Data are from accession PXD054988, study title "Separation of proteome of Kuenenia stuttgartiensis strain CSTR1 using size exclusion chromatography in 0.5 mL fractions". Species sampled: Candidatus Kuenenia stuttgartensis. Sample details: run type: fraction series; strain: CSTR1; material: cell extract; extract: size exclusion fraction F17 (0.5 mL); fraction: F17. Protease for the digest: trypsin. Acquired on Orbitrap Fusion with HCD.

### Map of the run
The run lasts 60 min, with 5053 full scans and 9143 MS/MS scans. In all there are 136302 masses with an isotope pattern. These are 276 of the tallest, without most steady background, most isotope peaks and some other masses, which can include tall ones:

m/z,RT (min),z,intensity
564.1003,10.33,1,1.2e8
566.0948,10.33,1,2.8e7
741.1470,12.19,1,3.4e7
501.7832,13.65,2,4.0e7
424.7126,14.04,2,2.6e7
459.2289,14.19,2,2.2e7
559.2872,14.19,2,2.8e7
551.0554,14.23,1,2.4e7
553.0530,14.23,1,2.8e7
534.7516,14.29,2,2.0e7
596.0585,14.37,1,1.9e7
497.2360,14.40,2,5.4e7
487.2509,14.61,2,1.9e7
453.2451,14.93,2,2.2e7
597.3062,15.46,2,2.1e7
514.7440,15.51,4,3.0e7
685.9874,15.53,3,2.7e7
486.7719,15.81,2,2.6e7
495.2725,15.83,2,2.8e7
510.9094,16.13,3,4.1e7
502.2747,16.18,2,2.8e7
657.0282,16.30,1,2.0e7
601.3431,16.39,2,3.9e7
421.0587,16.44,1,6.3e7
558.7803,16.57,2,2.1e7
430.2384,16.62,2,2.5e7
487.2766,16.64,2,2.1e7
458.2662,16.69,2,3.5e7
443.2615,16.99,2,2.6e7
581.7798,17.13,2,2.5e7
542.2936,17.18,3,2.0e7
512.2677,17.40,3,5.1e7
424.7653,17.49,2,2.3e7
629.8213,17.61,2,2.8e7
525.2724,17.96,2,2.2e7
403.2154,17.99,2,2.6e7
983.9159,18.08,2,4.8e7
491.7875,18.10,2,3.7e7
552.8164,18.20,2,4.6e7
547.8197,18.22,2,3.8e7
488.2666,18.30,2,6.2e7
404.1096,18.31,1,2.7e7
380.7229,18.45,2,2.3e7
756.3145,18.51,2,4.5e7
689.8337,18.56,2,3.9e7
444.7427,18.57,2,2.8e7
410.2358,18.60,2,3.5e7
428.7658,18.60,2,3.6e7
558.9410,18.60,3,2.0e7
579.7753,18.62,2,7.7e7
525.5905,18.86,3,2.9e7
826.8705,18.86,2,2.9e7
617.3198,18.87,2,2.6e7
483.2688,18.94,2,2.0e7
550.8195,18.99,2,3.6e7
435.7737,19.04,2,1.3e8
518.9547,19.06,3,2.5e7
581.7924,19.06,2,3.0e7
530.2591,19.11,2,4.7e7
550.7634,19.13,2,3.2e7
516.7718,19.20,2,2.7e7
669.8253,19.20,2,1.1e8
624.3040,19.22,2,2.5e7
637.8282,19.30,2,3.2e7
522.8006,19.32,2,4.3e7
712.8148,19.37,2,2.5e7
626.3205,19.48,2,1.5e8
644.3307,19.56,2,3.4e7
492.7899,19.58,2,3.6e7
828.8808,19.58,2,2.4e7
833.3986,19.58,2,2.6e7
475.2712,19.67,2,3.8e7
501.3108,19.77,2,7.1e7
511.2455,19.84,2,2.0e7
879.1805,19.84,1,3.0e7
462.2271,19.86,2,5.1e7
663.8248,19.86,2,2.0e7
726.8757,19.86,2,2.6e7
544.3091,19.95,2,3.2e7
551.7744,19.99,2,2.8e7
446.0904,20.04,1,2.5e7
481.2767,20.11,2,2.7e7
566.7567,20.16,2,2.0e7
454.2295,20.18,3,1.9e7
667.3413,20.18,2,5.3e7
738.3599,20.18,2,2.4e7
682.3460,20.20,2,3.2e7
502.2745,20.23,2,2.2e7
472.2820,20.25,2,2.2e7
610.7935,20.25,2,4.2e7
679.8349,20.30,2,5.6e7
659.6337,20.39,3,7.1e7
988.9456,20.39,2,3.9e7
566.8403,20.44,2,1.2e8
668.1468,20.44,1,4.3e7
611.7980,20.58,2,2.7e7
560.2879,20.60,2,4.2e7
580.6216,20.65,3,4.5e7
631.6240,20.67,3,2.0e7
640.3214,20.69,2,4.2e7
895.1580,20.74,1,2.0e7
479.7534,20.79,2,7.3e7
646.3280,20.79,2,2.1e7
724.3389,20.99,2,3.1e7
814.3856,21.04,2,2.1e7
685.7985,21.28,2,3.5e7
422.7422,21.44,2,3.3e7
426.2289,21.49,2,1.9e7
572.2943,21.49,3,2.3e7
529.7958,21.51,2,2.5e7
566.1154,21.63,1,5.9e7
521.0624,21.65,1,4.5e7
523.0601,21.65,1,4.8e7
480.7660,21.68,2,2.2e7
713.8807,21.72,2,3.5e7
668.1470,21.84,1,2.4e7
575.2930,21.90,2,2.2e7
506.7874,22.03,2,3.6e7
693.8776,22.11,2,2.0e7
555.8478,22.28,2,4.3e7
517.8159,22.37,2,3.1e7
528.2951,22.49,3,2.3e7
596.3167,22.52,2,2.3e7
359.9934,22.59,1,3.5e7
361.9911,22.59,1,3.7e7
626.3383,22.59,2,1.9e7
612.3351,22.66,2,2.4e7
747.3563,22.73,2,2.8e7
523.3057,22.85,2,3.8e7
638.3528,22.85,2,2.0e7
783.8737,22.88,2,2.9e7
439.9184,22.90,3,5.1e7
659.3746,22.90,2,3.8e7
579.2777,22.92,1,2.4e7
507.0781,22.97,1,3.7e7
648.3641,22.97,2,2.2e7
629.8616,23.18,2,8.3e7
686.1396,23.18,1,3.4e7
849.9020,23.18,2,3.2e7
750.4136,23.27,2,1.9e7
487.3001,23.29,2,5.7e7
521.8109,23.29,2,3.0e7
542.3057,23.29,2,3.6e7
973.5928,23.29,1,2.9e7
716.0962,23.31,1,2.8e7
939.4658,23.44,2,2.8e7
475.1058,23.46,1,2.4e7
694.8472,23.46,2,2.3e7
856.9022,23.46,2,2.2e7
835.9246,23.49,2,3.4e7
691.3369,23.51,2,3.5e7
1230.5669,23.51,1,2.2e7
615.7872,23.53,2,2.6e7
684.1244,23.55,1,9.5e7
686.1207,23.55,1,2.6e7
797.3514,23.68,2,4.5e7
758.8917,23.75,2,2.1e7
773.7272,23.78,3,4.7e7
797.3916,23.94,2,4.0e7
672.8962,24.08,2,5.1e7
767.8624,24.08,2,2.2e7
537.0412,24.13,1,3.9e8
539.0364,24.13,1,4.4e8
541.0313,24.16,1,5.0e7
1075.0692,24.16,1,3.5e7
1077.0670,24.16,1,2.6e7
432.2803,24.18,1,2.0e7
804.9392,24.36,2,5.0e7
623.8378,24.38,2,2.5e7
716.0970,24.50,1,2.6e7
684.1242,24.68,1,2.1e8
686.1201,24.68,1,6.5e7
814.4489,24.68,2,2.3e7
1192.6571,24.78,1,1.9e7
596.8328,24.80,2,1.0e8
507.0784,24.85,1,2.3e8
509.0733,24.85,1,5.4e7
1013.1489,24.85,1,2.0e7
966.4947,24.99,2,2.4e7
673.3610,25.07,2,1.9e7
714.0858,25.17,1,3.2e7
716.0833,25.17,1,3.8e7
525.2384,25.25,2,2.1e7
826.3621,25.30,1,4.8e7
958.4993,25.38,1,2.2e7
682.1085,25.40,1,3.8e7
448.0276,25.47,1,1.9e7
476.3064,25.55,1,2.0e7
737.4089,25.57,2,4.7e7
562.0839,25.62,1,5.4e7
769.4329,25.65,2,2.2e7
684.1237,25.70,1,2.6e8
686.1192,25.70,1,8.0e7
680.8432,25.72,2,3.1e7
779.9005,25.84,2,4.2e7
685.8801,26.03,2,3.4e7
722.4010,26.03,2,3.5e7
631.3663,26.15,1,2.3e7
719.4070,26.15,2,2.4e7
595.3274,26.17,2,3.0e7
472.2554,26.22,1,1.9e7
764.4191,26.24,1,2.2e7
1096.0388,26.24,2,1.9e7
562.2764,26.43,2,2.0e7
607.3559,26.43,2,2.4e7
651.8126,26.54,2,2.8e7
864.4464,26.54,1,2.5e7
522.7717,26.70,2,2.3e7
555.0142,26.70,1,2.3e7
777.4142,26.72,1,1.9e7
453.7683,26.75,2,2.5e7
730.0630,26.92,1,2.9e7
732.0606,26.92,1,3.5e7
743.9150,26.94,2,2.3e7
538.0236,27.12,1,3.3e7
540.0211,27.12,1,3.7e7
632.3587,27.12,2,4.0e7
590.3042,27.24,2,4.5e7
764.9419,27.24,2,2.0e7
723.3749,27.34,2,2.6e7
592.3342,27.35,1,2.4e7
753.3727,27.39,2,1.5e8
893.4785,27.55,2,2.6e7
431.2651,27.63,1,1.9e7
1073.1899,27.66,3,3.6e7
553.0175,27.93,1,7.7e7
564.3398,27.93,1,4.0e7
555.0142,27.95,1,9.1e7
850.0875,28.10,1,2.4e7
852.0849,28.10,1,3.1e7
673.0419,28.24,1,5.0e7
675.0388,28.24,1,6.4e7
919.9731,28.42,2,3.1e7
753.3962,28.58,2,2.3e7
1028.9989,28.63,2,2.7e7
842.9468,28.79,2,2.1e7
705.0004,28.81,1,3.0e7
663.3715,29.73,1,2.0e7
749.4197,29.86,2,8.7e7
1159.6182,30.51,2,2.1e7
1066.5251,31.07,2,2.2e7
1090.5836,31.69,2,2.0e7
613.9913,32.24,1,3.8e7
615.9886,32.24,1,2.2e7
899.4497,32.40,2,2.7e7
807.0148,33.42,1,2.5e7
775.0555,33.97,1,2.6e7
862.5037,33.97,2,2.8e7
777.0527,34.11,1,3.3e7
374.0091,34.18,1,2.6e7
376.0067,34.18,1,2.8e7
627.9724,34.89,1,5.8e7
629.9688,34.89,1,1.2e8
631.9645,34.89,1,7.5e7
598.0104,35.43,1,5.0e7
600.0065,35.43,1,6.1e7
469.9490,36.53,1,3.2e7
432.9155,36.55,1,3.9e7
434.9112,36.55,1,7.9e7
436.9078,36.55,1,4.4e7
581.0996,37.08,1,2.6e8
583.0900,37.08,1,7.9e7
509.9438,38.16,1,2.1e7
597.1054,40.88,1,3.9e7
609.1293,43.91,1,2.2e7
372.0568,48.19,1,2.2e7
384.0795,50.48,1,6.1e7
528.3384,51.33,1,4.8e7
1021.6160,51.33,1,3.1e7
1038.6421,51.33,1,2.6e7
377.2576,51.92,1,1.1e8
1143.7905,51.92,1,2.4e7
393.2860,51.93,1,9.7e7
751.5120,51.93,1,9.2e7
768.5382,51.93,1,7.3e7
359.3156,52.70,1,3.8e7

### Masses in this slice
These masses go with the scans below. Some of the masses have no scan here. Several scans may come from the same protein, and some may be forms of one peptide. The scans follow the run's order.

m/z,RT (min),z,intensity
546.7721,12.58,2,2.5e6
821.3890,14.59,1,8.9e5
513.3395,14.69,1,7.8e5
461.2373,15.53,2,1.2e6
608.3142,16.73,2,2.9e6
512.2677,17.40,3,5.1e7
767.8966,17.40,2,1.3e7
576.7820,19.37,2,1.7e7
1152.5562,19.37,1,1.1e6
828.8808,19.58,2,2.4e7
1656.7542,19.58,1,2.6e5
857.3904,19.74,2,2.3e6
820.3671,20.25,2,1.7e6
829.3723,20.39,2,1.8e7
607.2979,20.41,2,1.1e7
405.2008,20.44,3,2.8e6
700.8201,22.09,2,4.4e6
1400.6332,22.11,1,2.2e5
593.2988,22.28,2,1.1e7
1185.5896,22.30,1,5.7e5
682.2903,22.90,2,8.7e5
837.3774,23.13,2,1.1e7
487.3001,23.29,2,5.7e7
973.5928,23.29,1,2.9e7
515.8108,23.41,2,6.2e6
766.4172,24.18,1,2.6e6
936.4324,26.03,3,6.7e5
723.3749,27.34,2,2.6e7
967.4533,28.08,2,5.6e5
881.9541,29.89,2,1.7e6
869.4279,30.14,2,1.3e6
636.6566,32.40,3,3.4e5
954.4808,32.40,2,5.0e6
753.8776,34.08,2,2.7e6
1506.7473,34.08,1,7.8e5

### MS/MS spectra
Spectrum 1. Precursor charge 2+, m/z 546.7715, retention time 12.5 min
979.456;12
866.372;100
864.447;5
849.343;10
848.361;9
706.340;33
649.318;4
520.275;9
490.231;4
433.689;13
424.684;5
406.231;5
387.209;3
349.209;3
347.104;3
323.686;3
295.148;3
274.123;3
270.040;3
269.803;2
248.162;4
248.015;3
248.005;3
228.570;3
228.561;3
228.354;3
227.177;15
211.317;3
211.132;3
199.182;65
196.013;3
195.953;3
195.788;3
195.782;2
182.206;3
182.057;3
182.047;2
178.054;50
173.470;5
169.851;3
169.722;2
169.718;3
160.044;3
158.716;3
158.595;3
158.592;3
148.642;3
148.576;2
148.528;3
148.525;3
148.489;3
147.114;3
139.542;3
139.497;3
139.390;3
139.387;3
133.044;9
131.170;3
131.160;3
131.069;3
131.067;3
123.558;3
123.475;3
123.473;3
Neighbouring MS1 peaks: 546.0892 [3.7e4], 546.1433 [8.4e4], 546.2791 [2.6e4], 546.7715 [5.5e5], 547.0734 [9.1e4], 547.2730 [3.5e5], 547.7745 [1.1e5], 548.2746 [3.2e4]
Possible identities:
  IIC(cam)GENGTTK (99%)
Peaks accounted for:
- immonium C(cam), 133.044
- y1, 147.114
- a2, 199.182
- b2, 227.177
- y2, 248.162
- internal IC(cam), 274.123
- internal C(cam)GE, 347.104
- y3, 349.209
- b3, 387.209
- y4, 406.231
- y8-H2O 2+, 424.684
- y8 2+, 433.689
- y9 2+, 490.231
- y5, 520.275
- y6, 649.318
- y7, 706.340
- y8-H2O, 848.361
- y8-NH3, 849.343
- y8, 866.372
- y9, 979.456

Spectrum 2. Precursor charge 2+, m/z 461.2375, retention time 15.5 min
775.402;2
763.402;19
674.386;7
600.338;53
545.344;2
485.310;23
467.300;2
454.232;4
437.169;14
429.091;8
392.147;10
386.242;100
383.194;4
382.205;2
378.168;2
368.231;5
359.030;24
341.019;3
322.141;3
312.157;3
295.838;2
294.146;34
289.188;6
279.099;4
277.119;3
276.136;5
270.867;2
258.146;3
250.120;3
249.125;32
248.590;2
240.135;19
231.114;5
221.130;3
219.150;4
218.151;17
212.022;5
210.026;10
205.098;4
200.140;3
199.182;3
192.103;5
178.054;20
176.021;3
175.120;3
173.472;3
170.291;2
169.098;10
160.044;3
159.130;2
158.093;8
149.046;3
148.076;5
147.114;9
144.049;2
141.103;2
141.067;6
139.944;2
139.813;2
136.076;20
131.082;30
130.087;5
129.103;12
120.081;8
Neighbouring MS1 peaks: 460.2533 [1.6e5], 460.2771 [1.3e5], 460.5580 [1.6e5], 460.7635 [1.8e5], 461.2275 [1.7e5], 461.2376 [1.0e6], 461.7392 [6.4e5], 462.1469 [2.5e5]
Possible identities:
  (cam)-TYDVPAAK (85%)
  anything else (15%)
Peaks accounted for:
- y1-H2O, 129.103
- y1-NH3, 130.087
- a1, 131.082
- immonium Y, 136.076
- internal PA-CO, 141.103
- y1, 147.114
- internal PA, 169.098
- y2-H2O, 200.140
- y2, 218.151
- internal PAA, 240.135
- internal YD, 279.099
- y3, 289.188
- a2, 294.146
- internal DVP, 312.157
- b2, 322.141
- y4-H2O, 368.231
- internal YDV, 378.168
- y7 2+, 382.205
- internal DVPA, 383.194
- y4, 386.242
- b3, 437.169
- y5, 485.310
- y6, 600.338
- y7, 763.402

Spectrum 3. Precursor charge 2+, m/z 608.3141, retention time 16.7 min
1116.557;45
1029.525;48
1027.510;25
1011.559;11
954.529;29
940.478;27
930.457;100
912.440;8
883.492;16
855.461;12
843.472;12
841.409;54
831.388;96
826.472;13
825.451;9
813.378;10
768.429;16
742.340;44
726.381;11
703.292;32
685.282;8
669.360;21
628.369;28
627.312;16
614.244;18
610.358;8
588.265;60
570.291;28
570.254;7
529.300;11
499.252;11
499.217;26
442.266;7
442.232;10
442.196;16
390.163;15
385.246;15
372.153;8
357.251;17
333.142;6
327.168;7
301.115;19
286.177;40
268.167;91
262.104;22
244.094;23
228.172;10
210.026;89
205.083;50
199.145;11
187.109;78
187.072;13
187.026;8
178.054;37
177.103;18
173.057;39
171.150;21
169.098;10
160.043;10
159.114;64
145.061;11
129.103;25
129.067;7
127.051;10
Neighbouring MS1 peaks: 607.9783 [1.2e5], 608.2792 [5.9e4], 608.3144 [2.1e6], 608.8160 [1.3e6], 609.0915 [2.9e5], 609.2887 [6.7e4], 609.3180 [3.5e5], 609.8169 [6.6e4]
Possible identities:
  VSVVKDPTGAGDA (99%)
Peaks accounted for:
- internal GA, 129.067
- internal GD-CO, 145.061
- a2, 159.114
- b2-H2O, 169.098
- internal VV-CO, 171.150
- internal GD, 173.057
- y2-H2O, 187.072
- b2, 187.109
- internal VV, 199.145
- y2, 205.083
- internal VK, 228.172
- y3-H2O, 244.094
- y3, 262.104
- b3-H2O, 268.167
- b3, 286.177
- internal GAGD, 301.115
- internal PTGA, 327.168
- y4, 333.142
- a4, 357.251
- y5-H2O, 372.153
- b4, 385.246
- y5, 390.163
- internal KDPT, 442.232
- internal VVKD, 442.266
- internal PTGAGD, 499.217
- y7-H2O, 570.254
- y7, 588.265
- b6-H2O, 610.358
- b6, 628.369
- y8-H2O, 685.282
- y8, 703.292
- y9-H2O, 813.378
- b8, 826.472
- y9, 831.388
- b9, 883.492
- y10-H2O, 912.440
- y10, 930.457
- b10, 954.529
- b11, 1011.559
- y11, 1029.525
- y12, 1116.557

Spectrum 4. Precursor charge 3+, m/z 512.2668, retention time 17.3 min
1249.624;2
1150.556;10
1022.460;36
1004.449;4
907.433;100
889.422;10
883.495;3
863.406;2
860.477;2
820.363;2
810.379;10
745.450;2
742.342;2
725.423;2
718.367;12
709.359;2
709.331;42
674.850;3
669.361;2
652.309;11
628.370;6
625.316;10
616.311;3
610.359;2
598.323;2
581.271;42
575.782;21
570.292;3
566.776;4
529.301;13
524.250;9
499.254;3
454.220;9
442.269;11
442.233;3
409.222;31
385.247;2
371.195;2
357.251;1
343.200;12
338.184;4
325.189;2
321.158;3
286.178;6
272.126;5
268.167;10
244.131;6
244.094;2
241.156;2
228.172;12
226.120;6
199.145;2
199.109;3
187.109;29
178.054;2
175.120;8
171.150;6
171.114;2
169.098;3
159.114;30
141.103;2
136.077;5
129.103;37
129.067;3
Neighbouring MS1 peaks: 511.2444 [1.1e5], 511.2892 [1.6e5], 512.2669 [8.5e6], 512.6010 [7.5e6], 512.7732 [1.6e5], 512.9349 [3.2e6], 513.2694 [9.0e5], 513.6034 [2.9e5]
Relative to scan 3, the neutral mass is about 319.16 Da heavier. Recurring here: that scan's b2, b3, b4, b6 and b9. Moved by the same mass: scan 3's y2 to 524.250 (y4 here), y3 to 581.271 (y5 here), y4 to 652.309 (y6 here), y5 to 709.331 (y7 here), y7 to 907.433 (y9 here).
Possible identities:
  VSVVKDPTGAGDAYR (99%)
Peaks accounted for:
- internal GA, 129.067
- immonium Y, 136.077
- a2, 159.114
- b2-H2O, 169.098
- internal PT-CO, 171.114
- internal VV-CO, 171.150
- y1, 175.120
- b2, 187.109
- internal PT, 199.109
- internal VV, 199.145
- internal VK, 228.172
- internal AGD, 244.094
- internal KD, 244.131
- b3-H2O, 268.167
- b3, 286.178
- y2-NH3, 321.158
- y2, 338.184
- internal VKD, 343.200
- a4, 357.251
- b4, 385.247
- y3, 409.222
- internal KDPT, 442.233
- internal VVKD, 442.269
- y9 2+, 454.220
- y4, 524.250
- y11-H2O 2+, 566.776
- y11 2+, 575.782
- y5, 581.271
- b6-H2O, 610.359
- y12-H2O 2+, 616.311
- y12 2+, 625.316
- b6, 628.370
- y6, 652.309
- y13 2+, 674.850
- y7, 709.331
- y14-H2O 2+, 709.359
- y14 2+, 718.367
- b7, 725.423
- y8, 810.379
- b9, 883.495
- y9-H2O, 889.422
- y9, 907.433
- y10-H2O, 1004.449
- y10, 1022.460
- y11, 1150.556
- y12, 1249.624

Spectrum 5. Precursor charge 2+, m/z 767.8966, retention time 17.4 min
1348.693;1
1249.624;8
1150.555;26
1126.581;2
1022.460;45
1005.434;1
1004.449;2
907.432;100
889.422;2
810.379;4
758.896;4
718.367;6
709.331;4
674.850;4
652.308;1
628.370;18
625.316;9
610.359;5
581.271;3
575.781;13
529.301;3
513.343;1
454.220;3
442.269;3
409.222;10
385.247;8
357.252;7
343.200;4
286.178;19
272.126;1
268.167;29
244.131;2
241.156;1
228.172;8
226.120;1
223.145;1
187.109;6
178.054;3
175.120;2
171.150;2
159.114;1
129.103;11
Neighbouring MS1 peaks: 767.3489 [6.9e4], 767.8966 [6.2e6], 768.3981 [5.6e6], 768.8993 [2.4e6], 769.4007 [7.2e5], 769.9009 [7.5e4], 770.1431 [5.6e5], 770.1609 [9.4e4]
The same neutral mass as scan 4, in a different charge state and at about the same time. Recurring here: that scan's y9 2+, y10, y11, y11 2+, y12, y12 2+, y13 2+ and y14 2+.
Possible identities:
  VSVVKDPTGAGDAYR (99%)
Peaks accounted for:
- a2, 159.114
- y1, 175.120
- b2, 187.109
- internal VK, 228.172
- internal KD, 244.131
- b3-H2O, 268.167
- b3, 286.178
- internal VKD, 343.200
- a4, 357.252
- b4, 385.247
- y3, 409.222
- internal VVKD, 442.269
- y9 2+, 454.220
- b5, 513.343
- y11 2+, 575.781
- y5, 581.271
- b6-H2O, 610.359
- y12 2+, 625.316
- b6, 628.370
- y6, 652.308
- y13 2+, 674.850
- y7, 709.331
- y14 2+, 718.367
- precursor-H2O 2+, 758.896
- y8, 810.379
- y9-H2O, 889.422
- y9, 907.432
- y10-H2O, 1004.449
- y10-NH3, 1005.434
- y10, 1022.460
- b12, 1126.581
- y11, 1150.555
- y12, 1249.624
- y13, 1348.693

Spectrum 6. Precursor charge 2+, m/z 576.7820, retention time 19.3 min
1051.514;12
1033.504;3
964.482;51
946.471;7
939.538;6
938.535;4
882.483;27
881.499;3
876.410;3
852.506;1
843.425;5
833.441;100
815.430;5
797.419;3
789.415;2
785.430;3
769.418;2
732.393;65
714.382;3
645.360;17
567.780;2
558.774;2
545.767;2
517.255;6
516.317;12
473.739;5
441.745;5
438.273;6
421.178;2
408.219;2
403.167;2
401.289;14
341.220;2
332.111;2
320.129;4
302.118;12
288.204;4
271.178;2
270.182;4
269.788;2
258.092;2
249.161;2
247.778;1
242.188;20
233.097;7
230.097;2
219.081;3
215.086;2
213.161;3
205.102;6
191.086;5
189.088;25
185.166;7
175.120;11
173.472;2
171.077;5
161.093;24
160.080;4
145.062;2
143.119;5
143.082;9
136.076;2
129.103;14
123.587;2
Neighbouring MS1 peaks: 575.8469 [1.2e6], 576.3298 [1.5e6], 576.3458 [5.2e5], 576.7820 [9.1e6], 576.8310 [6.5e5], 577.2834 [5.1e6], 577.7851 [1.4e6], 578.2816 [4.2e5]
Possible identities:
  TSMTSEDIIR (99%)
Peaks accounted for:
- a2, 161.093
- b2-H2O, 171.077
- y1, 175.120
- b2, 189.088
- internal SM-CO, 191.086
- internal MT-CO, 205.102
- internal MT-H2O, 215.086
- internal SM, 219.081
- internal MT, 233.097
- y2-NH3, 271.178
- y2, 288.204
- b3-H2O, 302.118
- b3, 320.129
- internal SED, 332.111
- y3, 401.289
- b4-H2O, 403.167
- y7-H2O 2+, 408.219
- b4, 421.178
- y8-H2O 2+, 473.739
- y4, 516.317
- y9-H2O 2+, 517.255
- precursor-H2O 2+, 567.780
- y5, 645.360
- y6-H2O, 714.382
- y6, 732.393
- y7-H2O, 815.430
- y7, 833.441
- y8-H2O, 946.471
- y8, 964.482
- y9-H2O, 1033.504
- y9, 1051.514

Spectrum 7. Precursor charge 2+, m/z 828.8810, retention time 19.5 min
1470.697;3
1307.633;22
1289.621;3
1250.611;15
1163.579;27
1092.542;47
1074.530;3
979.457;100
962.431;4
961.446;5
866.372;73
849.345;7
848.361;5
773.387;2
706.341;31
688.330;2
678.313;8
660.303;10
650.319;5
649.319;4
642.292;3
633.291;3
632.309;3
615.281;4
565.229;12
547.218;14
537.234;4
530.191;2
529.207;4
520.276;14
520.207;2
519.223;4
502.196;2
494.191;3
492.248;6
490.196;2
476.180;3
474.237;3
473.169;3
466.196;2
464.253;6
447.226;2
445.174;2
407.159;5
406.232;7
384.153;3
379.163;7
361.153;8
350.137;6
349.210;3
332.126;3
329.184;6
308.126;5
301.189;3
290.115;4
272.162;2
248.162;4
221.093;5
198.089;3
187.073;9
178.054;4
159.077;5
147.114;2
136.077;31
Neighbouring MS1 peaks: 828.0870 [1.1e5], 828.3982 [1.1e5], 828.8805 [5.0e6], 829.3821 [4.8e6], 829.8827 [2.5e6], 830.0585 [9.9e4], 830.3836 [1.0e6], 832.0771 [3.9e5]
Compared with scan 1, the neutral mass is about 564.22 Da heavier. The peaks in common include that scan's y2, y3, y4, y5, y6, y7, y8 and y9.
Possible identities:
  GEYGSAIIC(cam)GENGTTK (99%)
Peaks accounted for:
- immonium Y, 136.077
- y1, 147.114
- a2, 159.077
- b2, 187.073
- internal YG, 221.093
- y2, 248.162
- internal SAI, 272.162
- internal YGS-H2O, 290.115
- internal YGS, 308.126
- internal GSAI, 329.184
- b3-H2O, 332.126
- y3, 349.210
- b3, 350.137
- a4, 379.163
- y4, 406.232
- b4, 407.159
- a5, 466.196
- b5-H2O, 476.180
- b5, 494.191
- y5, 520.276
- a6, 537.234
- b6-H2O, 547.218
- b6, 565.229
- y6, 649.319
- a7, 650.319
- b7-H2O, 660.303
- b7, 678.313
- y7-H2O, 688.330
- y7, 706.341
- b8-H2O, 773.387
- y8-H2O, 848.361
- y8-NH3, 849.345
- y8, 866.372
- y9-H2O, 961.446
- y9-NH3, 962.431
- y9, 979.457
- y10-H2O, 1074.530
- y10, 1092.542
- y11, 1163.579
- y12, 1250.611
- y13-H2O, 1289.621
- y13, 1307.633
- y14, 1470.697

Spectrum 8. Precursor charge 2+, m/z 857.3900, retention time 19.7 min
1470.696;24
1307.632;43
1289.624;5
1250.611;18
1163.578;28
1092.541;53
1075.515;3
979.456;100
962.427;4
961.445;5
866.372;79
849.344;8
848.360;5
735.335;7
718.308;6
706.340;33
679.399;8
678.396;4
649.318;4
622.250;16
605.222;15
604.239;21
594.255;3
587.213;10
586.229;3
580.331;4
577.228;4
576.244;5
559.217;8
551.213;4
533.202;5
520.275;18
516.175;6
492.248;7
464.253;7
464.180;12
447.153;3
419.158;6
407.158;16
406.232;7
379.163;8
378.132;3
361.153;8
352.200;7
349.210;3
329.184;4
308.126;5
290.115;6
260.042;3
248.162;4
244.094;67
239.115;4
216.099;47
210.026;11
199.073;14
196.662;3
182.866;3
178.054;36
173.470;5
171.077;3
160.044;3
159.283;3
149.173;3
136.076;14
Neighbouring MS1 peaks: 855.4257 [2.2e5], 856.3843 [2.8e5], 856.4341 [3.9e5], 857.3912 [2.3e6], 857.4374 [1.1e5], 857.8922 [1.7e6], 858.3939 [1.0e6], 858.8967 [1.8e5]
Compared with scan 7, this peptide measures about 57.02 Da heavier. Shared peaks include that scan's y7, y8, y9, y10, y11, y12, y13 and y14. Shifted by that mass: that scan's b2 to 244.094, b3 to 407.158, b4 to 464.180, b5 to 551.213, b6 to 622.250.
Possible identities:
  (cam)-GEYGSAIIC(cam)GENGTTK (70%)
  anything else (30%)
Peaks accounted for:
- immonium Y, 136.076
- a2, 216.099
- b2, 244.094
- y2, 248.162
- internal YGS-H2O, 290.115
- internal YGS, 308.126
- internal GSAI, 329.184
- y3, 349.210
- a3, 379.163
- y4, 406.232
- b3, 407.158
- b4, 464.180
- y5, 520.275
- b5-H2O, 533.202
- b5, 551.213
- a6, 594.255
- b6-H2O, 604.239
- b6, 622.250
- y6, 649.318
- y7, 706.340
- b7, 735.335
- y8-H2O, 848.360
- y8-NH3, 849.344
- y8, 866.372
- y9-H2O, 961.445
- y9-NH3, 962.427
- y9, 979.456
- y10-NH3, 1075.515
- y10, 1092.541
- y11, 1163.578
- y12, 1250.611
- y13-H2O, 1289.624
- y13, 1307.632
- y14, 1470.696

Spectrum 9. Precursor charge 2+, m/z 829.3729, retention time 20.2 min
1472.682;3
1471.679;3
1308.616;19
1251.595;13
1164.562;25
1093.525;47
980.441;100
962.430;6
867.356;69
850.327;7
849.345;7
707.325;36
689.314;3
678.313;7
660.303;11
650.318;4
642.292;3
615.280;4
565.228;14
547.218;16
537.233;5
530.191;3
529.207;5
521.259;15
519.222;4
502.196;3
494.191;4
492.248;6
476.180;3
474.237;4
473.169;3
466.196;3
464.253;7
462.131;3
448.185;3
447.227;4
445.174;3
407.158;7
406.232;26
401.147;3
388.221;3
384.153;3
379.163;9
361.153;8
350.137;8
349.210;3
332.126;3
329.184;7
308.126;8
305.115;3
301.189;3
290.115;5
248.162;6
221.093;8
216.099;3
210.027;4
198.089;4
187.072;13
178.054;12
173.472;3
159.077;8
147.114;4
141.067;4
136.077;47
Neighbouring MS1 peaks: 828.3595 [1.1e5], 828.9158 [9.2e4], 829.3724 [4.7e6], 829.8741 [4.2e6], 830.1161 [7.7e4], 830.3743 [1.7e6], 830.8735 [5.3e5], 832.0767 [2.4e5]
Compared with scan 7, this peptide measures about 0.98 Da heavier. The peaks in common include scan 7's b4, b5, b6, b7, y1, y2, y3 and y4. Shifted by that mass: that scan's y5 to 521.259, y7 to 707.325, y8 to 867.356, y9 to 980.441, y10 to 1093.525.
Possible identities:
  GEYGSAIIC(cam)GEN(deam)GTTK (99%)
Peaks accounted for:
- immonium Y, 136.077
- y1, 147.114
- a2, 159.077
- b2, 187.072
- internal GSA-H2O, 198.089
- internal GSA, 216.099
- internal YG, 221.093
- y2, 248.162
- internal YGS-H2O, 290.115
- internal YGS, 308.126
- internal GSAI, 329.184
- b3-H2O, 332.126
- y3, 349.210
- b3, 350.137
- a4, 379.163
- y4-H2O, 388.221
- y4, 406.232
- b4, 407.158
- internal C(cam)GEN(deam), 462.131
- a5, 466.196
- b5-H2O, 476.180
- b5, 494.191
- y5, 521.259
- a6, 537.233
- b6-H2O, 547.218
- b6, 565.228
- a7, 650.318
- b7-H2O, 660.303
- b7, 678.313
- y7-H2O, 689.314
- y7, 707.325
- y8-H2O, 849.345
- y8-NH3, 850.327
- y8, 867.356
- y9-H2O, 962.430
- y9, 980.441
- y10, 1093.525
- y11, 1164.562
- y12, 1251.595
- y13, 1308.616
- y14, 1471.679
- y14 isotope, 1472.682

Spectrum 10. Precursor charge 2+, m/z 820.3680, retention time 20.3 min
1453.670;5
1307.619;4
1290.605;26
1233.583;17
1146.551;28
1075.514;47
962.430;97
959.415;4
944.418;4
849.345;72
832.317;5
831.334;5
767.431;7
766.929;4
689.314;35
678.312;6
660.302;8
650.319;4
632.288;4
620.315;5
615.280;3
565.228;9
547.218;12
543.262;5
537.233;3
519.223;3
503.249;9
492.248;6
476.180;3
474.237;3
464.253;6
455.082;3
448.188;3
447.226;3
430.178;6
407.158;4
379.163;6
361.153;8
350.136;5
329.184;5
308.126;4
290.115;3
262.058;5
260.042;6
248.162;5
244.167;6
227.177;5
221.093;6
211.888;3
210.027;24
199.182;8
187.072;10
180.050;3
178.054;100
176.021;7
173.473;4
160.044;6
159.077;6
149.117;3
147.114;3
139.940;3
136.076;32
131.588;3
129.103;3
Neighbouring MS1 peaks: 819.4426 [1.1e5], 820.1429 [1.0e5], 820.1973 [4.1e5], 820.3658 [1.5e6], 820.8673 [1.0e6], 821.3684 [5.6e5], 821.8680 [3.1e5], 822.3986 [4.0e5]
Relative to scan 7, the neutral mass is about 17.03 Da lighter. Recurring here: scan 7's b2, b3, b4, b6, b7, y1 and y2. Moved by the same mass: that scan's y5 to 503.249, y6 to 632.288, y7 to 689.314, y8 to 849.345, y9 to 962.430.
Possible identities:
  GEYGSAIIC(cam)GEN(-nh3)GTTK (70%)
  anything else (30%)
Peaks accounted for:
- y1-H2O, 129.103
- immonium Y, 136.076
- y1, 147.114
- a2, 159.077
- b2, 187.072
- internal II-CO, 199.182
- internal YG, 221.093
- internal II, 227.177
- y2, 248.162
- internal YGS-H2O, 290.115
- internal YGS, 308.126
- internal GSAI, 329.184
- b3, 350.136
- a4, 379.163
- b4, 407.158
- b5-H2O, 476.180
- y5, 503.249
- a6, 537.233
- b6-H2O, 547.218
- b6, 565.228
- y6, 632.288
- a7, 650.319
- b7-H2O, 660.302
- b7, 678.312
- y7, 689.314
- y8-H2O, 831.334
- y8-NH3, 832.317
- y8, 849.345
- y9-H2O, 944.418
- y9, 962.430
- y10, 1075.514
- y11, 1146.551
- y12, 1233.583
- y13, 1290.605
- y14, 1453.670

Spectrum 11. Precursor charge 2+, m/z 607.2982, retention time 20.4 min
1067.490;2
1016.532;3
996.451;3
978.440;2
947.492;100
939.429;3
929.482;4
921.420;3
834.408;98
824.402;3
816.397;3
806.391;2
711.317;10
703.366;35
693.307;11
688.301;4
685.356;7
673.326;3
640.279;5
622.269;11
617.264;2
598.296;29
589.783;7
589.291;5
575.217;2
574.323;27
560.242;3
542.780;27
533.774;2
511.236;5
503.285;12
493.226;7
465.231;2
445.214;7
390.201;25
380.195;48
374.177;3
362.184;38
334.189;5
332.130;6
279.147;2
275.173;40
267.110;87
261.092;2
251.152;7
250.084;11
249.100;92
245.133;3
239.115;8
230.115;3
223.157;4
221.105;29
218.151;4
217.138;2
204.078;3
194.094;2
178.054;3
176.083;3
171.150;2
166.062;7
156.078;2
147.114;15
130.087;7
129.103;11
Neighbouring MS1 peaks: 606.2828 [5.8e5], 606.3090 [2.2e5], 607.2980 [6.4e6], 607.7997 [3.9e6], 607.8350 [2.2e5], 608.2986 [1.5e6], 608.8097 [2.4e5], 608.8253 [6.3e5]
Possible identities:
  EHLMEAIDGAK (99%)
Peaks accounted for:
- y1-H2O, 129.103
- y1-NH3, 130.087
- y1, 147.114
- internal LM-CO, 217.138
- y2, 218.151
- internal HL-CO, 223.157
- a2, 239.115
- internal LM, 245.133
- b2-H2O, 249.100
- internal HL, 251.152
- internal ME, 261.092
- b2, 267.110
- y3, 275.173
- internal MEA, 332.130
- b3-H2O, 362.184
- internal LME, 374.177
- b3, 380.195
- y4, 390.201
- internal LMEA, 445.214
- b4-H2O, 493.226
- y5, 503.285
- b4, 511.236
- y10-H2O 2+, 533.774
- y10 2+, 542.780
- y6, 574.323
- precursor-H2O 2+, 598.296
- b5-H2O, 622.269
- b5, 640.279
- y7-H2O, 685.356
- b6-H2O, 693.307
- y7, 703.366
- b6, 711.317
- b7-H2O, 806.391
- y8-H2O, 816.397
- b7, 824.402
- y8, 834.408
- b8-H2O, 921.420
- y9-H2O, 929.482
- b8, 939.429
- y9, 947.492
- b9-H2O, 978.440
- b9, 996.451
- b10, 1067.490

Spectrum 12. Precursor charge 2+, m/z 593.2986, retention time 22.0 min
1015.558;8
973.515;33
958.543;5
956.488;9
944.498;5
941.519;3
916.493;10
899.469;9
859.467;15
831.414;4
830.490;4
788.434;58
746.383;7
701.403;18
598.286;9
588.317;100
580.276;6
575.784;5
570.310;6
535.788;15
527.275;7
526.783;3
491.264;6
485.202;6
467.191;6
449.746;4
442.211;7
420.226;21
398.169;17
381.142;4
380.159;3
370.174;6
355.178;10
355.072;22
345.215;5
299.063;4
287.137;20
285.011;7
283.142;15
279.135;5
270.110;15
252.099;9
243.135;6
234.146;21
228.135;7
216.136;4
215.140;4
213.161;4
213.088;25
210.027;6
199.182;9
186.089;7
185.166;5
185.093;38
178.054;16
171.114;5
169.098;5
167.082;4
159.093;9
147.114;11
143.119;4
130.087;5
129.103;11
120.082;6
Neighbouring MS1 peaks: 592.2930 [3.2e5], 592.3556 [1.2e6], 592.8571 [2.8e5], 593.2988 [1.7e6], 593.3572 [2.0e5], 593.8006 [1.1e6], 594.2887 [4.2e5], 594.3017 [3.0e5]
Possible identities:
  DPGQSLPAWSK (99%)
Peaks accounted for:
- y1-H2O, 129.103
- y1-NH3, 130.087
- y1, 147.114
- immonium W, 159.093
- internal PA, 169.098
- a2, 185.093
- internal GQ, 186.089
- b2, 213.088
- y2-H2O, 216.136
- y2, 234.146
- b3-H2O, 252.099
- b3, 270.110
- internal PGQ, 283.142
- internal PAW, 355.178
- a4, 370.174
- b4-H2O, 380.159
- b4-NH3, 381.142
- b4, 398.169
- y3, 420.226
- internal PAWS, 442.211
- y8-H2O 2+, 449.746
- b5-H2O, 467.191
- b5, 485.202
- y4, 491.264
- y10-H2O 2+, 526.783
- y10-NH3 2+, 527.275
- y10 2+, 535.788
- y5-H2O, 570.310
- b6-H2O, 580.276
- y5, 588.317
- b6, 598.286
- y6, 701.403
- y7, 788.434
- y8-NH3, 899.469
- y8, 916.493
- y9-NH3, 956.488
- y9, 973.515

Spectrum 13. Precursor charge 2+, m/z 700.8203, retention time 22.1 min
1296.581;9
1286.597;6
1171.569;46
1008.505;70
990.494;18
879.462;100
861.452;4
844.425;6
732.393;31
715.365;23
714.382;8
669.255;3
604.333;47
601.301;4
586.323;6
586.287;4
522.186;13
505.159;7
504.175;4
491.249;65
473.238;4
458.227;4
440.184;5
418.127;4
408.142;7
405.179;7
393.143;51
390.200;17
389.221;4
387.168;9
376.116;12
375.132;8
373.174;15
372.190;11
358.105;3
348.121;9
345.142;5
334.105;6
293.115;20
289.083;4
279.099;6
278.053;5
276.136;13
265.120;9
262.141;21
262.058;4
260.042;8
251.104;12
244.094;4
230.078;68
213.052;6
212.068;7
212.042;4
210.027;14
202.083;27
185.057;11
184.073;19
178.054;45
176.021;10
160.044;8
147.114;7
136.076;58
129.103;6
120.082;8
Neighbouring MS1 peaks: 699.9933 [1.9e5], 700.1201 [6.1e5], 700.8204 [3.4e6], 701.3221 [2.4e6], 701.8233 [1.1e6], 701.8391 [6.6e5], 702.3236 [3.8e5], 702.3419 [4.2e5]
Possible identities:
  NDYEFQLTQDK (99%)
Peaks accounted for:
- immonium F, 120.082
- y1-H2O, 129.103
- immonium Y, 136.076
- y1, 147.114
- a2, 202.083
- b2-H2O, 212.068
- b2-NH3, 213.052
- b2, 230.078
- internal QD, 244.094
- internal DY-CO, 251.104
- y2, 262.141
- internal YE-CO, 265.120
- internal FQ, 276.136
- internal DY, 279.099
- internal YE, 293.115
- internal TQD, 345.142
- y3-H2O, 372.190
- y3-NH3, 373.174
- b3-H2O, 375.132
- b3-NH3, 376.116
- internal EFQ-H2O, 387.168
- internal FQL, 389.221
- y3, 390.200
- b3, 393.143
- internal EFQ, 405.179
- internal DYE, 408.142
- internal YEF, 440.184
- internal LTQD, 458.227
- y4-H2O, 473.238
- y4, 491.249
- b4-H2O, 504.175
- b4-NH3, 505.159
- b4, 522.186
- y9 2+, 586.287
- y5-H2O, 586.323
- y5, 604.333
- b5, 669.255
- y6-H2O, 714.382
- y6-NH3, 715.365
- y6, 732.393
- y7-H2O, 861.452
- y7, 879.462
- y8-H2O, 990.494
- y8, 1008.505
- y9, 1171.569
- y10, 1286.597

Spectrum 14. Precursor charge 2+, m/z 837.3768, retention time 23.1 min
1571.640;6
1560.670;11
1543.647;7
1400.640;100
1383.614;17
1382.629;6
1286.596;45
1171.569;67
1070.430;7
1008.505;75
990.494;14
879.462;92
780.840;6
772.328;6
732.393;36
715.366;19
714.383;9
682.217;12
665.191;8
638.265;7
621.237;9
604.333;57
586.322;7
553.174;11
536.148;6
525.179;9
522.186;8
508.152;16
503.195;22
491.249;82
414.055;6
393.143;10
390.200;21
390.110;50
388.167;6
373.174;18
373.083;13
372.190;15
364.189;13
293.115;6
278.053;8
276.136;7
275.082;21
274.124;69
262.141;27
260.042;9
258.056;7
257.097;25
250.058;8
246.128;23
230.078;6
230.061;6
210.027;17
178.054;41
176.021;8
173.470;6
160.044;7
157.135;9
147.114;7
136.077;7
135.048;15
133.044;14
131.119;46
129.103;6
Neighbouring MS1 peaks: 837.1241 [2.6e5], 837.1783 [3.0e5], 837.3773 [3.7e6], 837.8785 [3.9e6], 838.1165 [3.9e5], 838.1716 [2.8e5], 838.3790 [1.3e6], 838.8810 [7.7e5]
Relative to scan 13, this peptide measures about 273.11 Da heavier. Shared peaks include that scan's y3, y4, y5, y6, y7, y8, y9 and y10. Shifted by that mass: scan 13's b2 to 503.195 (b4 here).
Possible identities:
  IC(cam)NDYEFQLTQDK (99%)
Peaks accounted for:
- y1-H2O, 129.103
- immonium C(cam), 133.044
- immonium Y, 136.077
- y1, 147.114
- internal ND, 230.078
- a2, 246.128
- y2, 262.141
- b2, 274.124
- internal C(cam)N, 275.082
- internal FQ, 276.136
- internal YE, 293.115
- y3-H2O, 372.190
- y3-NH3, 373.174
- b3, 388.167
- internal C(cam)ND, 390.110
- y3, 390.200
- internal NDY, 393.143
- y4, 491.249
- b4, 503.195
- internal NDYE, 522.186
- internal C(cam)NDY, 553.174
- y5-H2O, 586.322
- y5, 604.333
- y6-H2O, 714.383
- y6-NH3, 715.366
- y6, 732.393
- y12-NH3 2+, 772.328
- y12 2+, 780.840
- y7, 879.462
- y8-H2O, 990.494
- y8, 1008.505
- b8, 1070.430
- y9, 1171.569
- y10, 1286.596
- y11-H2O, 1382.629
- y11-NH3, 1383.614
- y11, 1400.640
- y12-NH3, 1543.647
- y12, 1560.670

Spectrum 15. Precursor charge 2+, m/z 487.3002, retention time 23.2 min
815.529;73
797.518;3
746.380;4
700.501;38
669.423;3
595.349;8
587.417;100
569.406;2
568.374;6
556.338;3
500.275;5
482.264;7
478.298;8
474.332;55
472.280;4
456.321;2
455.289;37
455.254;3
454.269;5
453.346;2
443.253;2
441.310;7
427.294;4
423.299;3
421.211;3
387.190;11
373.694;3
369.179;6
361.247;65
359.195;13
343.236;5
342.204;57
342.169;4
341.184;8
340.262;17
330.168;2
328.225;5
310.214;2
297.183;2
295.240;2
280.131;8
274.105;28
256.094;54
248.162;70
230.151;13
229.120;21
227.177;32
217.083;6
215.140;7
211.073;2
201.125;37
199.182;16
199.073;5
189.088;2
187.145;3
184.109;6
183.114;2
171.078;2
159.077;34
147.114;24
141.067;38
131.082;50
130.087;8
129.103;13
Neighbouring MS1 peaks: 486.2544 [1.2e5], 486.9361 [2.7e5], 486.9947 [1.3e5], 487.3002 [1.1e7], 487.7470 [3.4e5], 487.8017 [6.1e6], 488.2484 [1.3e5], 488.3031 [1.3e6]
Possible identities:
  GTDILIITK (99%)
Peaks accounted for:
- y1-H2O, 129.103
- y1-NH3, 130.087
- a2, 131.082
- b2-H2O, 141.067
- y1, 147.114
- b2, 159.077
- internal IT-CO, 187.145
- internal TD-CO, 189.088
- internal TD-H2O, 199.073
- internal IL-CO, 199.182
- internal DI-CO, 201.125
- internal IT, 215.140
- internal TD, 217.083
- internal IL, 227.177
- internal DI, 229.120
- y2-H2O, 230.151
- y2, 248.162
- b3-H2O, 256.094
- b3, 274.105
- internal IIT-H2O, 310.214
- internal IIT, 328.225
- internal TDI, 330.168
- internal ILI, 340.262
- internal DIL, 342.204
- y3-H2O, 343.236
- a4, 359.195
- y3, 361.247
- b4-H2O, 369.179
- b4, 387.190
- internal LIIT, 441.310
- internal TDIL, 443.253
- internal ILII, 453.346
- internal DILI, 455.289
- y4-H2O, 456.321
- a5, 472.280
- y4, 474.332
- precursor-H2O 2+, 478.298
- b5-H2O, 482.264
- b5, 500.275
- y5-H2O, 569.406
- y5, 587.417
- b6-H2O, 595.349
- y6, 700.501
- y7-H2O, 797.518
- y7, 815.529

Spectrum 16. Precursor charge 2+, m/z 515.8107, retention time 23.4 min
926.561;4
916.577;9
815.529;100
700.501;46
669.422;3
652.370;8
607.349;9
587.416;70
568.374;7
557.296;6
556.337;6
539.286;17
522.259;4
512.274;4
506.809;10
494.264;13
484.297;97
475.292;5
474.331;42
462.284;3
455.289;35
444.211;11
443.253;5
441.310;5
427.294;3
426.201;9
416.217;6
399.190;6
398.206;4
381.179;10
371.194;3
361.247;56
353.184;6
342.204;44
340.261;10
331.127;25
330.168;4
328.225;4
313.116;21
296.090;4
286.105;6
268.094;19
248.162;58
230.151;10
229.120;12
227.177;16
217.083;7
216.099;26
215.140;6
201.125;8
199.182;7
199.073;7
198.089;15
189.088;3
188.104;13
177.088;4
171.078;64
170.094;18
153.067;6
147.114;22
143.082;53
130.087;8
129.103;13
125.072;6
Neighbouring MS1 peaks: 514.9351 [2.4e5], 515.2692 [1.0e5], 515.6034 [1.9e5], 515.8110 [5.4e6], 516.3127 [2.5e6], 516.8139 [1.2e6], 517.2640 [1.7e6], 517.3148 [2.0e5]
Possible identities:
  (cam)-GTDILIITK (50%)
  anything else (50%)
Peaks accounted for:
- y1-H2O, 129.103
- y1-NH3, 130.087
- y1, 147.114
- a2, 188.104
- internal TD-CO, 189.088
- b2-H2O, 198.089
- internal TD-H2O, 199.073
- internal IL-CO, 199.182
- internal DI-CO, 201.125
- internal IT, 215.140
- b2, 216.099
- internal TD, 217.083
- internal IL, 227.177
- internal DI, 229.120
- y2-H2O, 230.151
- y2, 248.162
- b3-H2O, 313.116
- internal IIT, 328.225
- internal TDI, 330.168
- b3, 331.127
- internal ILI, 340.261
- internal DIL, 342.204
- y3, 361.247
- a4, 416.217
- b4-H2O, 426.201
- internal LIIT, 441.310
- internal TDIL, 443.253
- b4, 444.211
- internal DILI, 455.289
- y4, 474.331
- precursor-H2O 2+, 506.809
- b5-H2O, 539.286
- b5, 557.296
- y5, 587.416
- b6-H2O, 652.370
- y6, 700.501
- y7, 815.529
- y8, 916.577

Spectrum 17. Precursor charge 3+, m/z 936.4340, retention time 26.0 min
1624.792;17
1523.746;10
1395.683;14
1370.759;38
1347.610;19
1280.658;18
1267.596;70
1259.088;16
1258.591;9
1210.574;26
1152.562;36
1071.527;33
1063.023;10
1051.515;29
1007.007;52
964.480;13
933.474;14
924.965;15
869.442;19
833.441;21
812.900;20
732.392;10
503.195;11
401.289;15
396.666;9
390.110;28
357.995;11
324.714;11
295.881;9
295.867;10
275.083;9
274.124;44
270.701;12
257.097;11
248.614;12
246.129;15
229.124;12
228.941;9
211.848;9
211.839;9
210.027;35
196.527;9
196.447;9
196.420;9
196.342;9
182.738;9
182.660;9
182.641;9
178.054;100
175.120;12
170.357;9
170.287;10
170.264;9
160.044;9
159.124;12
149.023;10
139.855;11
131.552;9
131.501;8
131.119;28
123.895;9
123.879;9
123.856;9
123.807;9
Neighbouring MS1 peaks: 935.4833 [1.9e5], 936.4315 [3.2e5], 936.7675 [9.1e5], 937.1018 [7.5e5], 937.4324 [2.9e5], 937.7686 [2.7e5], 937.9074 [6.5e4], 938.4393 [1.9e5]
Compared with scan 14, this peptide measures about 1133.54 Da heavier. The peaks in common include that scan's b2 and b4. Shifted by that mass, divided by the ion's charge: scan 14's y1 to 1280.658 (y11 here), y2 to 1395.683 (y12 here), y3 to 1523.746 (y13 here), y4 to 1624.792 (y14 here), y12 2+ to 1347.610 (y22 2+ here).
Possible identities:
  IC(cam)NDYEFQLTQDKTSMTSEDIIR (99%)
Peaks accounted for:
- y1, 175.120
- a2, 246.129
- b2, 274.124
- internal C(cam)N, 275.083
- internal C(cam)ND, 390.110
- y3, 401.289
- b4, 503.195
- y6, 732.392
- y14 2+, 812.900
- y7, 833.441
- y15 2+, 869.442
- y16-NH3 2+, 924.965
- y16 2+, 933.474
- y8, 964.480
- y17 2+, 1007.007
- y9, 1051.515
- y18-NH3 2+, 1063.023
- y18 2+, 1071.527
- y10, 1152.562
- y20 2+, 1210.574
- y21-H2O 2+, 1258.591
- y21-NH3 2+, 1259.088
- y21 2+, 1267.596
- y11, 1280.658
- y22 2+, 1347.610
- y12, 1395.683
- y13, 1523.746
- y14, 1624.792

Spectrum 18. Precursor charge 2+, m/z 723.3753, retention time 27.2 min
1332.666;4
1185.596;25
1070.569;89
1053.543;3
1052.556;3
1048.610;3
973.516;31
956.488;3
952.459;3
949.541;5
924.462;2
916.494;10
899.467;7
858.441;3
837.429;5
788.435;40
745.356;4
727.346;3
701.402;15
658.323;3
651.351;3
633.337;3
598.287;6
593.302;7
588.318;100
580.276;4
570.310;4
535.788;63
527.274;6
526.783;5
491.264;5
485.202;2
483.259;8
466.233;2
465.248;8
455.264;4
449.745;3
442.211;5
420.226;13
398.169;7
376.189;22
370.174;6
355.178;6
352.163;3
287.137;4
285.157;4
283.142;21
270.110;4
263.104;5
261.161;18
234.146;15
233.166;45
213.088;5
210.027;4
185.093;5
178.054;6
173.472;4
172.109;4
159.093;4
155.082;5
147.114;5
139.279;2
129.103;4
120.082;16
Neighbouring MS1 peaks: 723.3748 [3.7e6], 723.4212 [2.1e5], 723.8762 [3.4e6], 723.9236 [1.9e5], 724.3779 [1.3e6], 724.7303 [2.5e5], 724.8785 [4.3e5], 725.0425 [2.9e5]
Relative to scan 12, the neutral mass is about 260.15 Da heavier. Shared peaks include that scan's y3, y4, y5, y6, y7, y8, y9 and y10 2+. Shifted by that mass: that scan's b4 to 658.323 (b6 here), b5 to 745.356 (b7 here), b6 to 858.441 (b8 here).
Possible identities:
  IFDPGQSLPAWSK (99%)
Peaks accounted for:
- immonium F, 120.082
- y1-H2O, 129.103
- y1, 147.114
- internal PG, 155.082
- immonium W, 159.093
- internal DP-CO, 185.093
- internal DP, 213.088
- a2, 233.166
- y2, 234.146
- b2, 261.161
- internal FD, 263.104
- internal DPG, 270.110
- internal PGQ, 283.142
- internal PAW, 355.178
- internal PGQS, 370.174
- b3, 376.189
- internal DPGQ, 398.169
- y3, 420.226
- internal PAWS, 442.211
- y8-H2O 2+, 449.745
- internal PGQSL, 483.259
- y4, 491.264
- y10-H2O 2+, 526.783
- y10-NH3 2+, 527.274
- y10 2+, 535.788
- y5-H2O, 570.310
- y5, 588.318
- y11 2+, 593.302
- b6, 658.323
- y6, 701.402
- b7-H2O, 727.346
- b7, 745.356
- y7, 788.435
- b8, 858.441
- y8-NH3, 899.467
- y8, 916.494
- y9-NH3, 956.488
- y9, 973.516
- y10-H2O, 1052.556
- y10-NH3, 1053.543
- y10, 1070.569
- y11, 1185.596
- y12, 1332.666

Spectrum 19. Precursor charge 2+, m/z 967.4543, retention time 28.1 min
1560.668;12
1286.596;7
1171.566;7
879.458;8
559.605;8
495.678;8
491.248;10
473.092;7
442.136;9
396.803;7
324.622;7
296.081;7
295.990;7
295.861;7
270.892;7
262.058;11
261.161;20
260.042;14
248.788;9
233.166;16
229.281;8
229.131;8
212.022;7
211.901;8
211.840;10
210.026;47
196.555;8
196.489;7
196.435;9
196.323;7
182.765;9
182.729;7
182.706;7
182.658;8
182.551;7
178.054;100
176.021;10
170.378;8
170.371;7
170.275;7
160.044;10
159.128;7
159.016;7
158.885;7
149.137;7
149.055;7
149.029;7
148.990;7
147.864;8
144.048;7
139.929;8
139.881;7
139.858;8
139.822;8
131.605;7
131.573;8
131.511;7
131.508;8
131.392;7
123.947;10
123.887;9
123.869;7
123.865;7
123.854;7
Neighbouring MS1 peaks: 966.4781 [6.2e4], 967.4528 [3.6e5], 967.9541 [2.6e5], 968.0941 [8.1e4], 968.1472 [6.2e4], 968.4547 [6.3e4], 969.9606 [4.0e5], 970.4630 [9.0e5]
Relative to scan 14, the neutral mass is about 260.15 Da heavier. The peaks in common include scan 14's y4, y7, y9, y10 and y12.
Possible identities:
  IFIC(cam)NDYEFQLTQDK (90%)
Peaks accounted for:
- a2, 233.166
- b2, 261.161
- y4, 491.248
- y7, 879.458
- y9, 1171.566
- y10, 1286.596
- y12, 1560.668

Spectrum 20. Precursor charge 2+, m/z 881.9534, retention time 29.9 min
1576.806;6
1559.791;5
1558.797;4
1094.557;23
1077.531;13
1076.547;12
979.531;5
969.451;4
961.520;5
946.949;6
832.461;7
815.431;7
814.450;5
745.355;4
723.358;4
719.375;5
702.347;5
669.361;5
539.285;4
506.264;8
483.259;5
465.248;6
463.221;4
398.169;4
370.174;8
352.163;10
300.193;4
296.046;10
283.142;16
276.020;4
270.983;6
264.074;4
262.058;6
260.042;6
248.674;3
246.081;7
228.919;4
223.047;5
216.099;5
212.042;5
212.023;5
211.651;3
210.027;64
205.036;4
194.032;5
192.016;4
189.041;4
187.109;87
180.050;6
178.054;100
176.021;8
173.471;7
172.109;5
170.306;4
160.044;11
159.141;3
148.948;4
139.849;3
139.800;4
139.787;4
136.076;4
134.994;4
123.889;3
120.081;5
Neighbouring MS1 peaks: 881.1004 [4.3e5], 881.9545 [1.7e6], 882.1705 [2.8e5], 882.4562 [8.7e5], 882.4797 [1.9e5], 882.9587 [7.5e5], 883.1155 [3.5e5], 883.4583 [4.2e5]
Possible identities:
  QKGIEYIFDPGQSLPA (90%)
Peaks accounted for:
- immonium F, 120.081
- immonium Y, 136.076
- y2, 187.109
- internal PGQ, 283.142
- y3, 300.193
- internal PGQS, 370.174
- internal DPGQ, 398.169
- internal GIEY, 463.221
- internal PGQSL, 483.259
- b5-NH3, 539.285
- y7, 669.361
- b6-NH3, 702.347
- b6, 719.375
- b13-H2O 2+, 723.358
- b7-H2O, 814.450
- b7-NH3, 815.431
- b7, 832.461
- b8-H2O, 961.520
- b8, 979.531
- b9-H2O, 1076.547
- b9-NH3, 1077.531
- b9, 1094.557
- b14-H2O, 1558.797
- b14-NH3, 1559.791
- b14, 1576.806

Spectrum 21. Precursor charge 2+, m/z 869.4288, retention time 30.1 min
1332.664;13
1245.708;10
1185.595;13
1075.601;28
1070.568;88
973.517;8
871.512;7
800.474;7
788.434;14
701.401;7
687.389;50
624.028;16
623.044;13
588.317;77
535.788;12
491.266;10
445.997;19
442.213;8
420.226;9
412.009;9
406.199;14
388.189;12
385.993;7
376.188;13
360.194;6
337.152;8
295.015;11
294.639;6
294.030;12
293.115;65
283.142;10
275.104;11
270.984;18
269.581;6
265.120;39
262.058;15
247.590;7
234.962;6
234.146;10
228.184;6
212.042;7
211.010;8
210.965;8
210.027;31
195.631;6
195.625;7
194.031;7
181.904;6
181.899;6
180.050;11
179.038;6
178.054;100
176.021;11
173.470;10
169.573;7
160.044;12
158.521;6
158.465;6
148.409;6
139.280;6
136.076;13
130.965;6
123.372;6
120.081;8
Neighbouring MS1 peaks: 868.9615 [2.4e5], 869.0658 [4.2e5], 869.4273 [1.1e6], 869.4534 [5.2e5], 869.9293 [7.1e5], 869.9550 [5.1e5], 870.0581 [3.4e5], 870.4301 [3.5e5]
Against scan 18, the neutral mass is about 292.11 Da heavier. Shared peaks include scan 18's y5, y6, y7, y9, y10, y10 2+, y11 and y12.
Possible identities:
  EYIFDPGQSLPAWSK (99%)
Peaks accounted for:
- immonium F, 120.081
- immonium Y, 136.076
- y2, 234.146
- a2, 265.120
- b2-H2O, 275.104
- internal PGQ, 283.142
- b2, 293.115
- internal IFD, 376.188
- b3-H2O, 388.189
- b3, 406.199
- y3, 420.226
- internal PAWS, 442.213
- y4, 491.266
- y10 2+, 535.788
- y5, 588.317
- y6, 701.401
- y7, 788.434
- y9, 973.517
- y10, 1070.568
- y11, 1185.595
- y12, 1332.664

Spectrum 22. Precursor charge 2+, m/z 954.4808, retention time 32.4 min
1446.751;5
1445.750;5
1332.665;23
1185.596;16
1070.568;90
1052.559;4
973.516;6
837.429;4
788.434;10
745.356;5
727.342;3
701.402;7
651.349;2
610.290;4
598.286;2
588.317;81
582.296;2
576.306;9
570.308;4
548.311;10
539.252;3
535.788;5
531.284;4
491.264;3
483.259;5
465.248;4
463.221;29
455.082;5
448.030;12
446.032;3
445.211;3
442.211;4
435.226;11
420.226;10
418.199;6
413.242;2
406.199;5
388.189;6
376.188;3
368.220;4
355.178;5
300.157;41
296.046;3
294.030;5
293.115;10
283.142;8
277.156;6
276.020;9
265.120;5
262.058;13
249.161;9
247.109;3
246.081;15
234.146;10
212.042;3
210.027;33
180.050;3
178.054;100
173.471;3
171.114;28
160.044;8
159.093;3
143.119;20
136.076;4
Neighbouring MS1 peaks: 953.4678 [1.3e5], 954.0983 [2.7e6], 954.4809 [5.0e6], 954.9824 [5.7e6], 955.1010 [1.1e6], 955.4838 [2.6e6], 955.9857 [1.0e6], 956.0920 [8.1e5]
Relative to scan 21, the neutral mass is about 170.10 Da heavier. Recurring here: that scan's y5, y6, y7, y9, y10, y10 2+, y11 and y12. Shifted by that mass: that scan's b2 to 463.221 (b4 here), b3 to 576.306 (b5 here).
Possible identities:
  GIEYIFDPGQSLPAWSK (99%)
Peaks accounted for:
- immonium Y, 136.076
- a2, 143.119
- immonium W, 159.093
- b2, 171.114
- y2, 234.146
- internal YI-CO, 249.161
- internal EY-CO, 265.120
- internal YI, 277.156
- internal PGQ, 283.142
- internal EY, 293.115
- b3, 300.157
- internal PAW, 355.178
- internal IFD, 376.188
- internal IEY-H2O, 388.189
- internal IEY, 406.199
- y3, 420.226
- a4, 435.226
- internal PAWS, 442.211
- b4-H2O, 445.211
- b4, 463.221
- internal PGQSL, 483.259
- y4, 491.264
- y10 2+, 535.788
- internal YIFD, 539.252
- a5, 548.311
- y5-H2O, 570.308
- b5, 576.306
- y5, 588.317
- y6, 701.402
- y7, 788.434
- y9, 973.516
- y10-H2O, 1052.559
- y10, 1070.568
- y11, 1185.596
- y12, 1332.665
- y13, 1445.750
- y13 isotope, 1446.751

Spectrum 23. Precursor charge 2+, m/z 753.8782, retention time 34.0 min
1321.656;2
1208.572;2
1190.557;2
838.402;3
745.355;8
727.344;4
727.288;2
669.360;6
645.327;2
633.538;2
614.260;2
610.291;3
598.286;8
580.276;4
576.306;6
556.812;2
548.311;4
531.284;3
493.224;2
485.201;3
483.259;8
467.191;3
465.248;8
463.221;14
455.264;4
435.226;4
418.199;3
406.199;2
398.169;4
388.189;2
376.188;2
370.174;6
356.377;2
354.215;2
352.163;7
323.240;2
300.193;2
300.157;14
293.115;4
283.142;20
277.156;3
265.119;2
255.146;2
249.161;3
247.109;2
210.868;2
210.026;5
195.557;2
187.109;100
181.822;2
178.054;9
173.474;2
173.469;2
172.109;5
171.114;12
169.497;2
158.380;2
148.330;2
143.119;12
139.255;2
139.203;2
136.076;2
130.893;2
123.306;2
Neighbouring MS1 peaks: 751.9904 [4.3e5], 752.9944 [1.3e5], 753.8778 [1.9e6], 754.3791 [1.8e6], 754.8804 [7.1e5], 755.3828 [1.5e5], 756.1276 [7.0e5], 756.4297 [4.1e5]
Relative to scan 20, this peptide measures about 256.15 Da lighter. The peaks in common include scan 20's y2, y3 and y7. Moved by the same mass: scan 20's b6 to 463.221 (b4 here), b7 to 576.306 (b5 here), b9 to 838.402 (b7 here).
Possible identities:
  GIEYIFDPGQSLPA (99%)
Peaks accounted for:
- immonium Y, 136.076
- a2, 143.119
- b2, 171.114
- y2, 187.109
- internal YI-CO, 249.161
- internal EY-CO, 265.119
- internal YI, 277.156
- internal PGQ, 283.142
- internal EY, 293.115
- b3, 300.157
- y3, 300.193
- internal PGQS, 370.174
- internal IFD, 376.188
- internal IEY-H2O, 388.189
- internal DPGQ, 398.169
- internal IEY, 406.199
- a4, 435.226
- b4, 463.221
- internal PGQSL, 483.259
- a5, 548.311
- b5, 576.306
- y7, 669.360
- b7, 838.402

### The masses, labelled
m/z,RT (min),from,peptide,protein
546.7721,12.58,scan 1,IIC(cam)GENGTTK,rbsK
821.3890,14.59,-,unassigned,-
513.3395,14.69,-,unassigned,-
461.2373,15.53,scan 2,(cam)-TYDVPAAK,rbsK
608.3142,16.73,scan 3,VSVVKDPTGAGDA,rbsK
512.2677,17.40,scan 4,VSVVKDPTGAGDAYR,rbsK
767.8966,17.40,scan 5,VSVVKDPTGAGDAYR,rbsK
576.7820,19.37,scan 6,TSMTSEDIIR,rbsK
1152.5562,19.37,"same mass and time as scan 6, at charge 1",TSMTSEDIIR,rbsK
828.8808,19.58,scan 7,GEYGSAIIC(cam)GENGTTK,rbsK
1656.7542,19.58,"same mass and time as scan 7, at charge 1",GEYGSAIIC(cam)GENGTTK,rbsK
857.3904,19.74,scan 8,(cam)-GEYGSAIIC(cam)GENGTTK (uncertain),"rbsK, if the peptide is right"
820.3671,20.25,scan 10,GEYGSAIIC(cam)GEN(-nh3)GTTK (uncertain),"rbsK, if the peptide is right"
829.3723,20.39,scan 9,GEYGSAIIC(cam)GEN(deam)GTTK,rbsK
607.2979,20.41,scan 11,EHLMEAIDGAK,rbsK
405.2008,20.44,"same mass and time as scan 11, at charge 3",EHLMEAIDGAK,rbsK
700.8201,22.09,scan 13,NDYEFQLTQDK,rbsK
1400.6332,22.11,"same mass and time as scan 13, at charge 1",NDYEFQLTQDK,rbsK
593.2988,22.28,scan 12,DPGQSLPAWSK,rbsK
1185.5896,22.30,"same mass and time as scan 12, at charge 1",DPGQSLPAWSK,rbsK
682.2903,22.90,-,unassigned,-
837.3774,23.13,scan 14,IC(cam)NDYEFQLTQDK,rbsK
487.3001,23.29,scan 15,GTDILIITK,rbsK
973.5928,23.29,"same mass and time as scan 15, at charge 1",GTDILIITK,rbsK
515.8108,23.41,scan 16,(cam)-GTDILIITK (only a guess),"rbsK, if the peptide is right"
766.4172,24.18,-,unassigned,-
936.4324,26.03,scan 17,IC(cam)NDYEFQLTQDKTSMTSEDIIR,rbsK
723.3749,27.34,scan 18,IFDPGQSLPAWSK,rbsK
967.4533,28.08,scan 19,IFIC(cam)NDYEFQLTQDK,rbsK
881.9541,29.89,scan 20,QKGIEYIFDPGQSLPA,rbsK
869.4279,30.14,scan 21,EYIFDPGQSLPAWSK,rbsK
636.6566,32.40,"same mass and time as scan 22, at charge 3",GIEYIFDPGQSLPAWSK,rbsK
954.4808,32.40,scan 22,GIEYIFDPGQSLPAWSK,rbsK
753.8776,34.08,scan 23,GIEYIFDPGQSLPA,rbsK
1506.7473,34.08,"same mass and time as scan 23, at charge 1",GIEYIFDPGQSLPA,rbsK

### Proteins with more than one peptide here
- Scans 1, 2, 3, 4, 5, 6, 7, 9, 11, 12, 13, 14, 15, 17, 18, 19, 20, 21, 22 and 23: 18 peptides of Putative ribokinase RbsK (rbsK, Q1PYW4, Kuenenia stuttgartiensis). These scans cover residues 158-260 of its 316 residues. Scans 8, 10 and 16 may belong here too.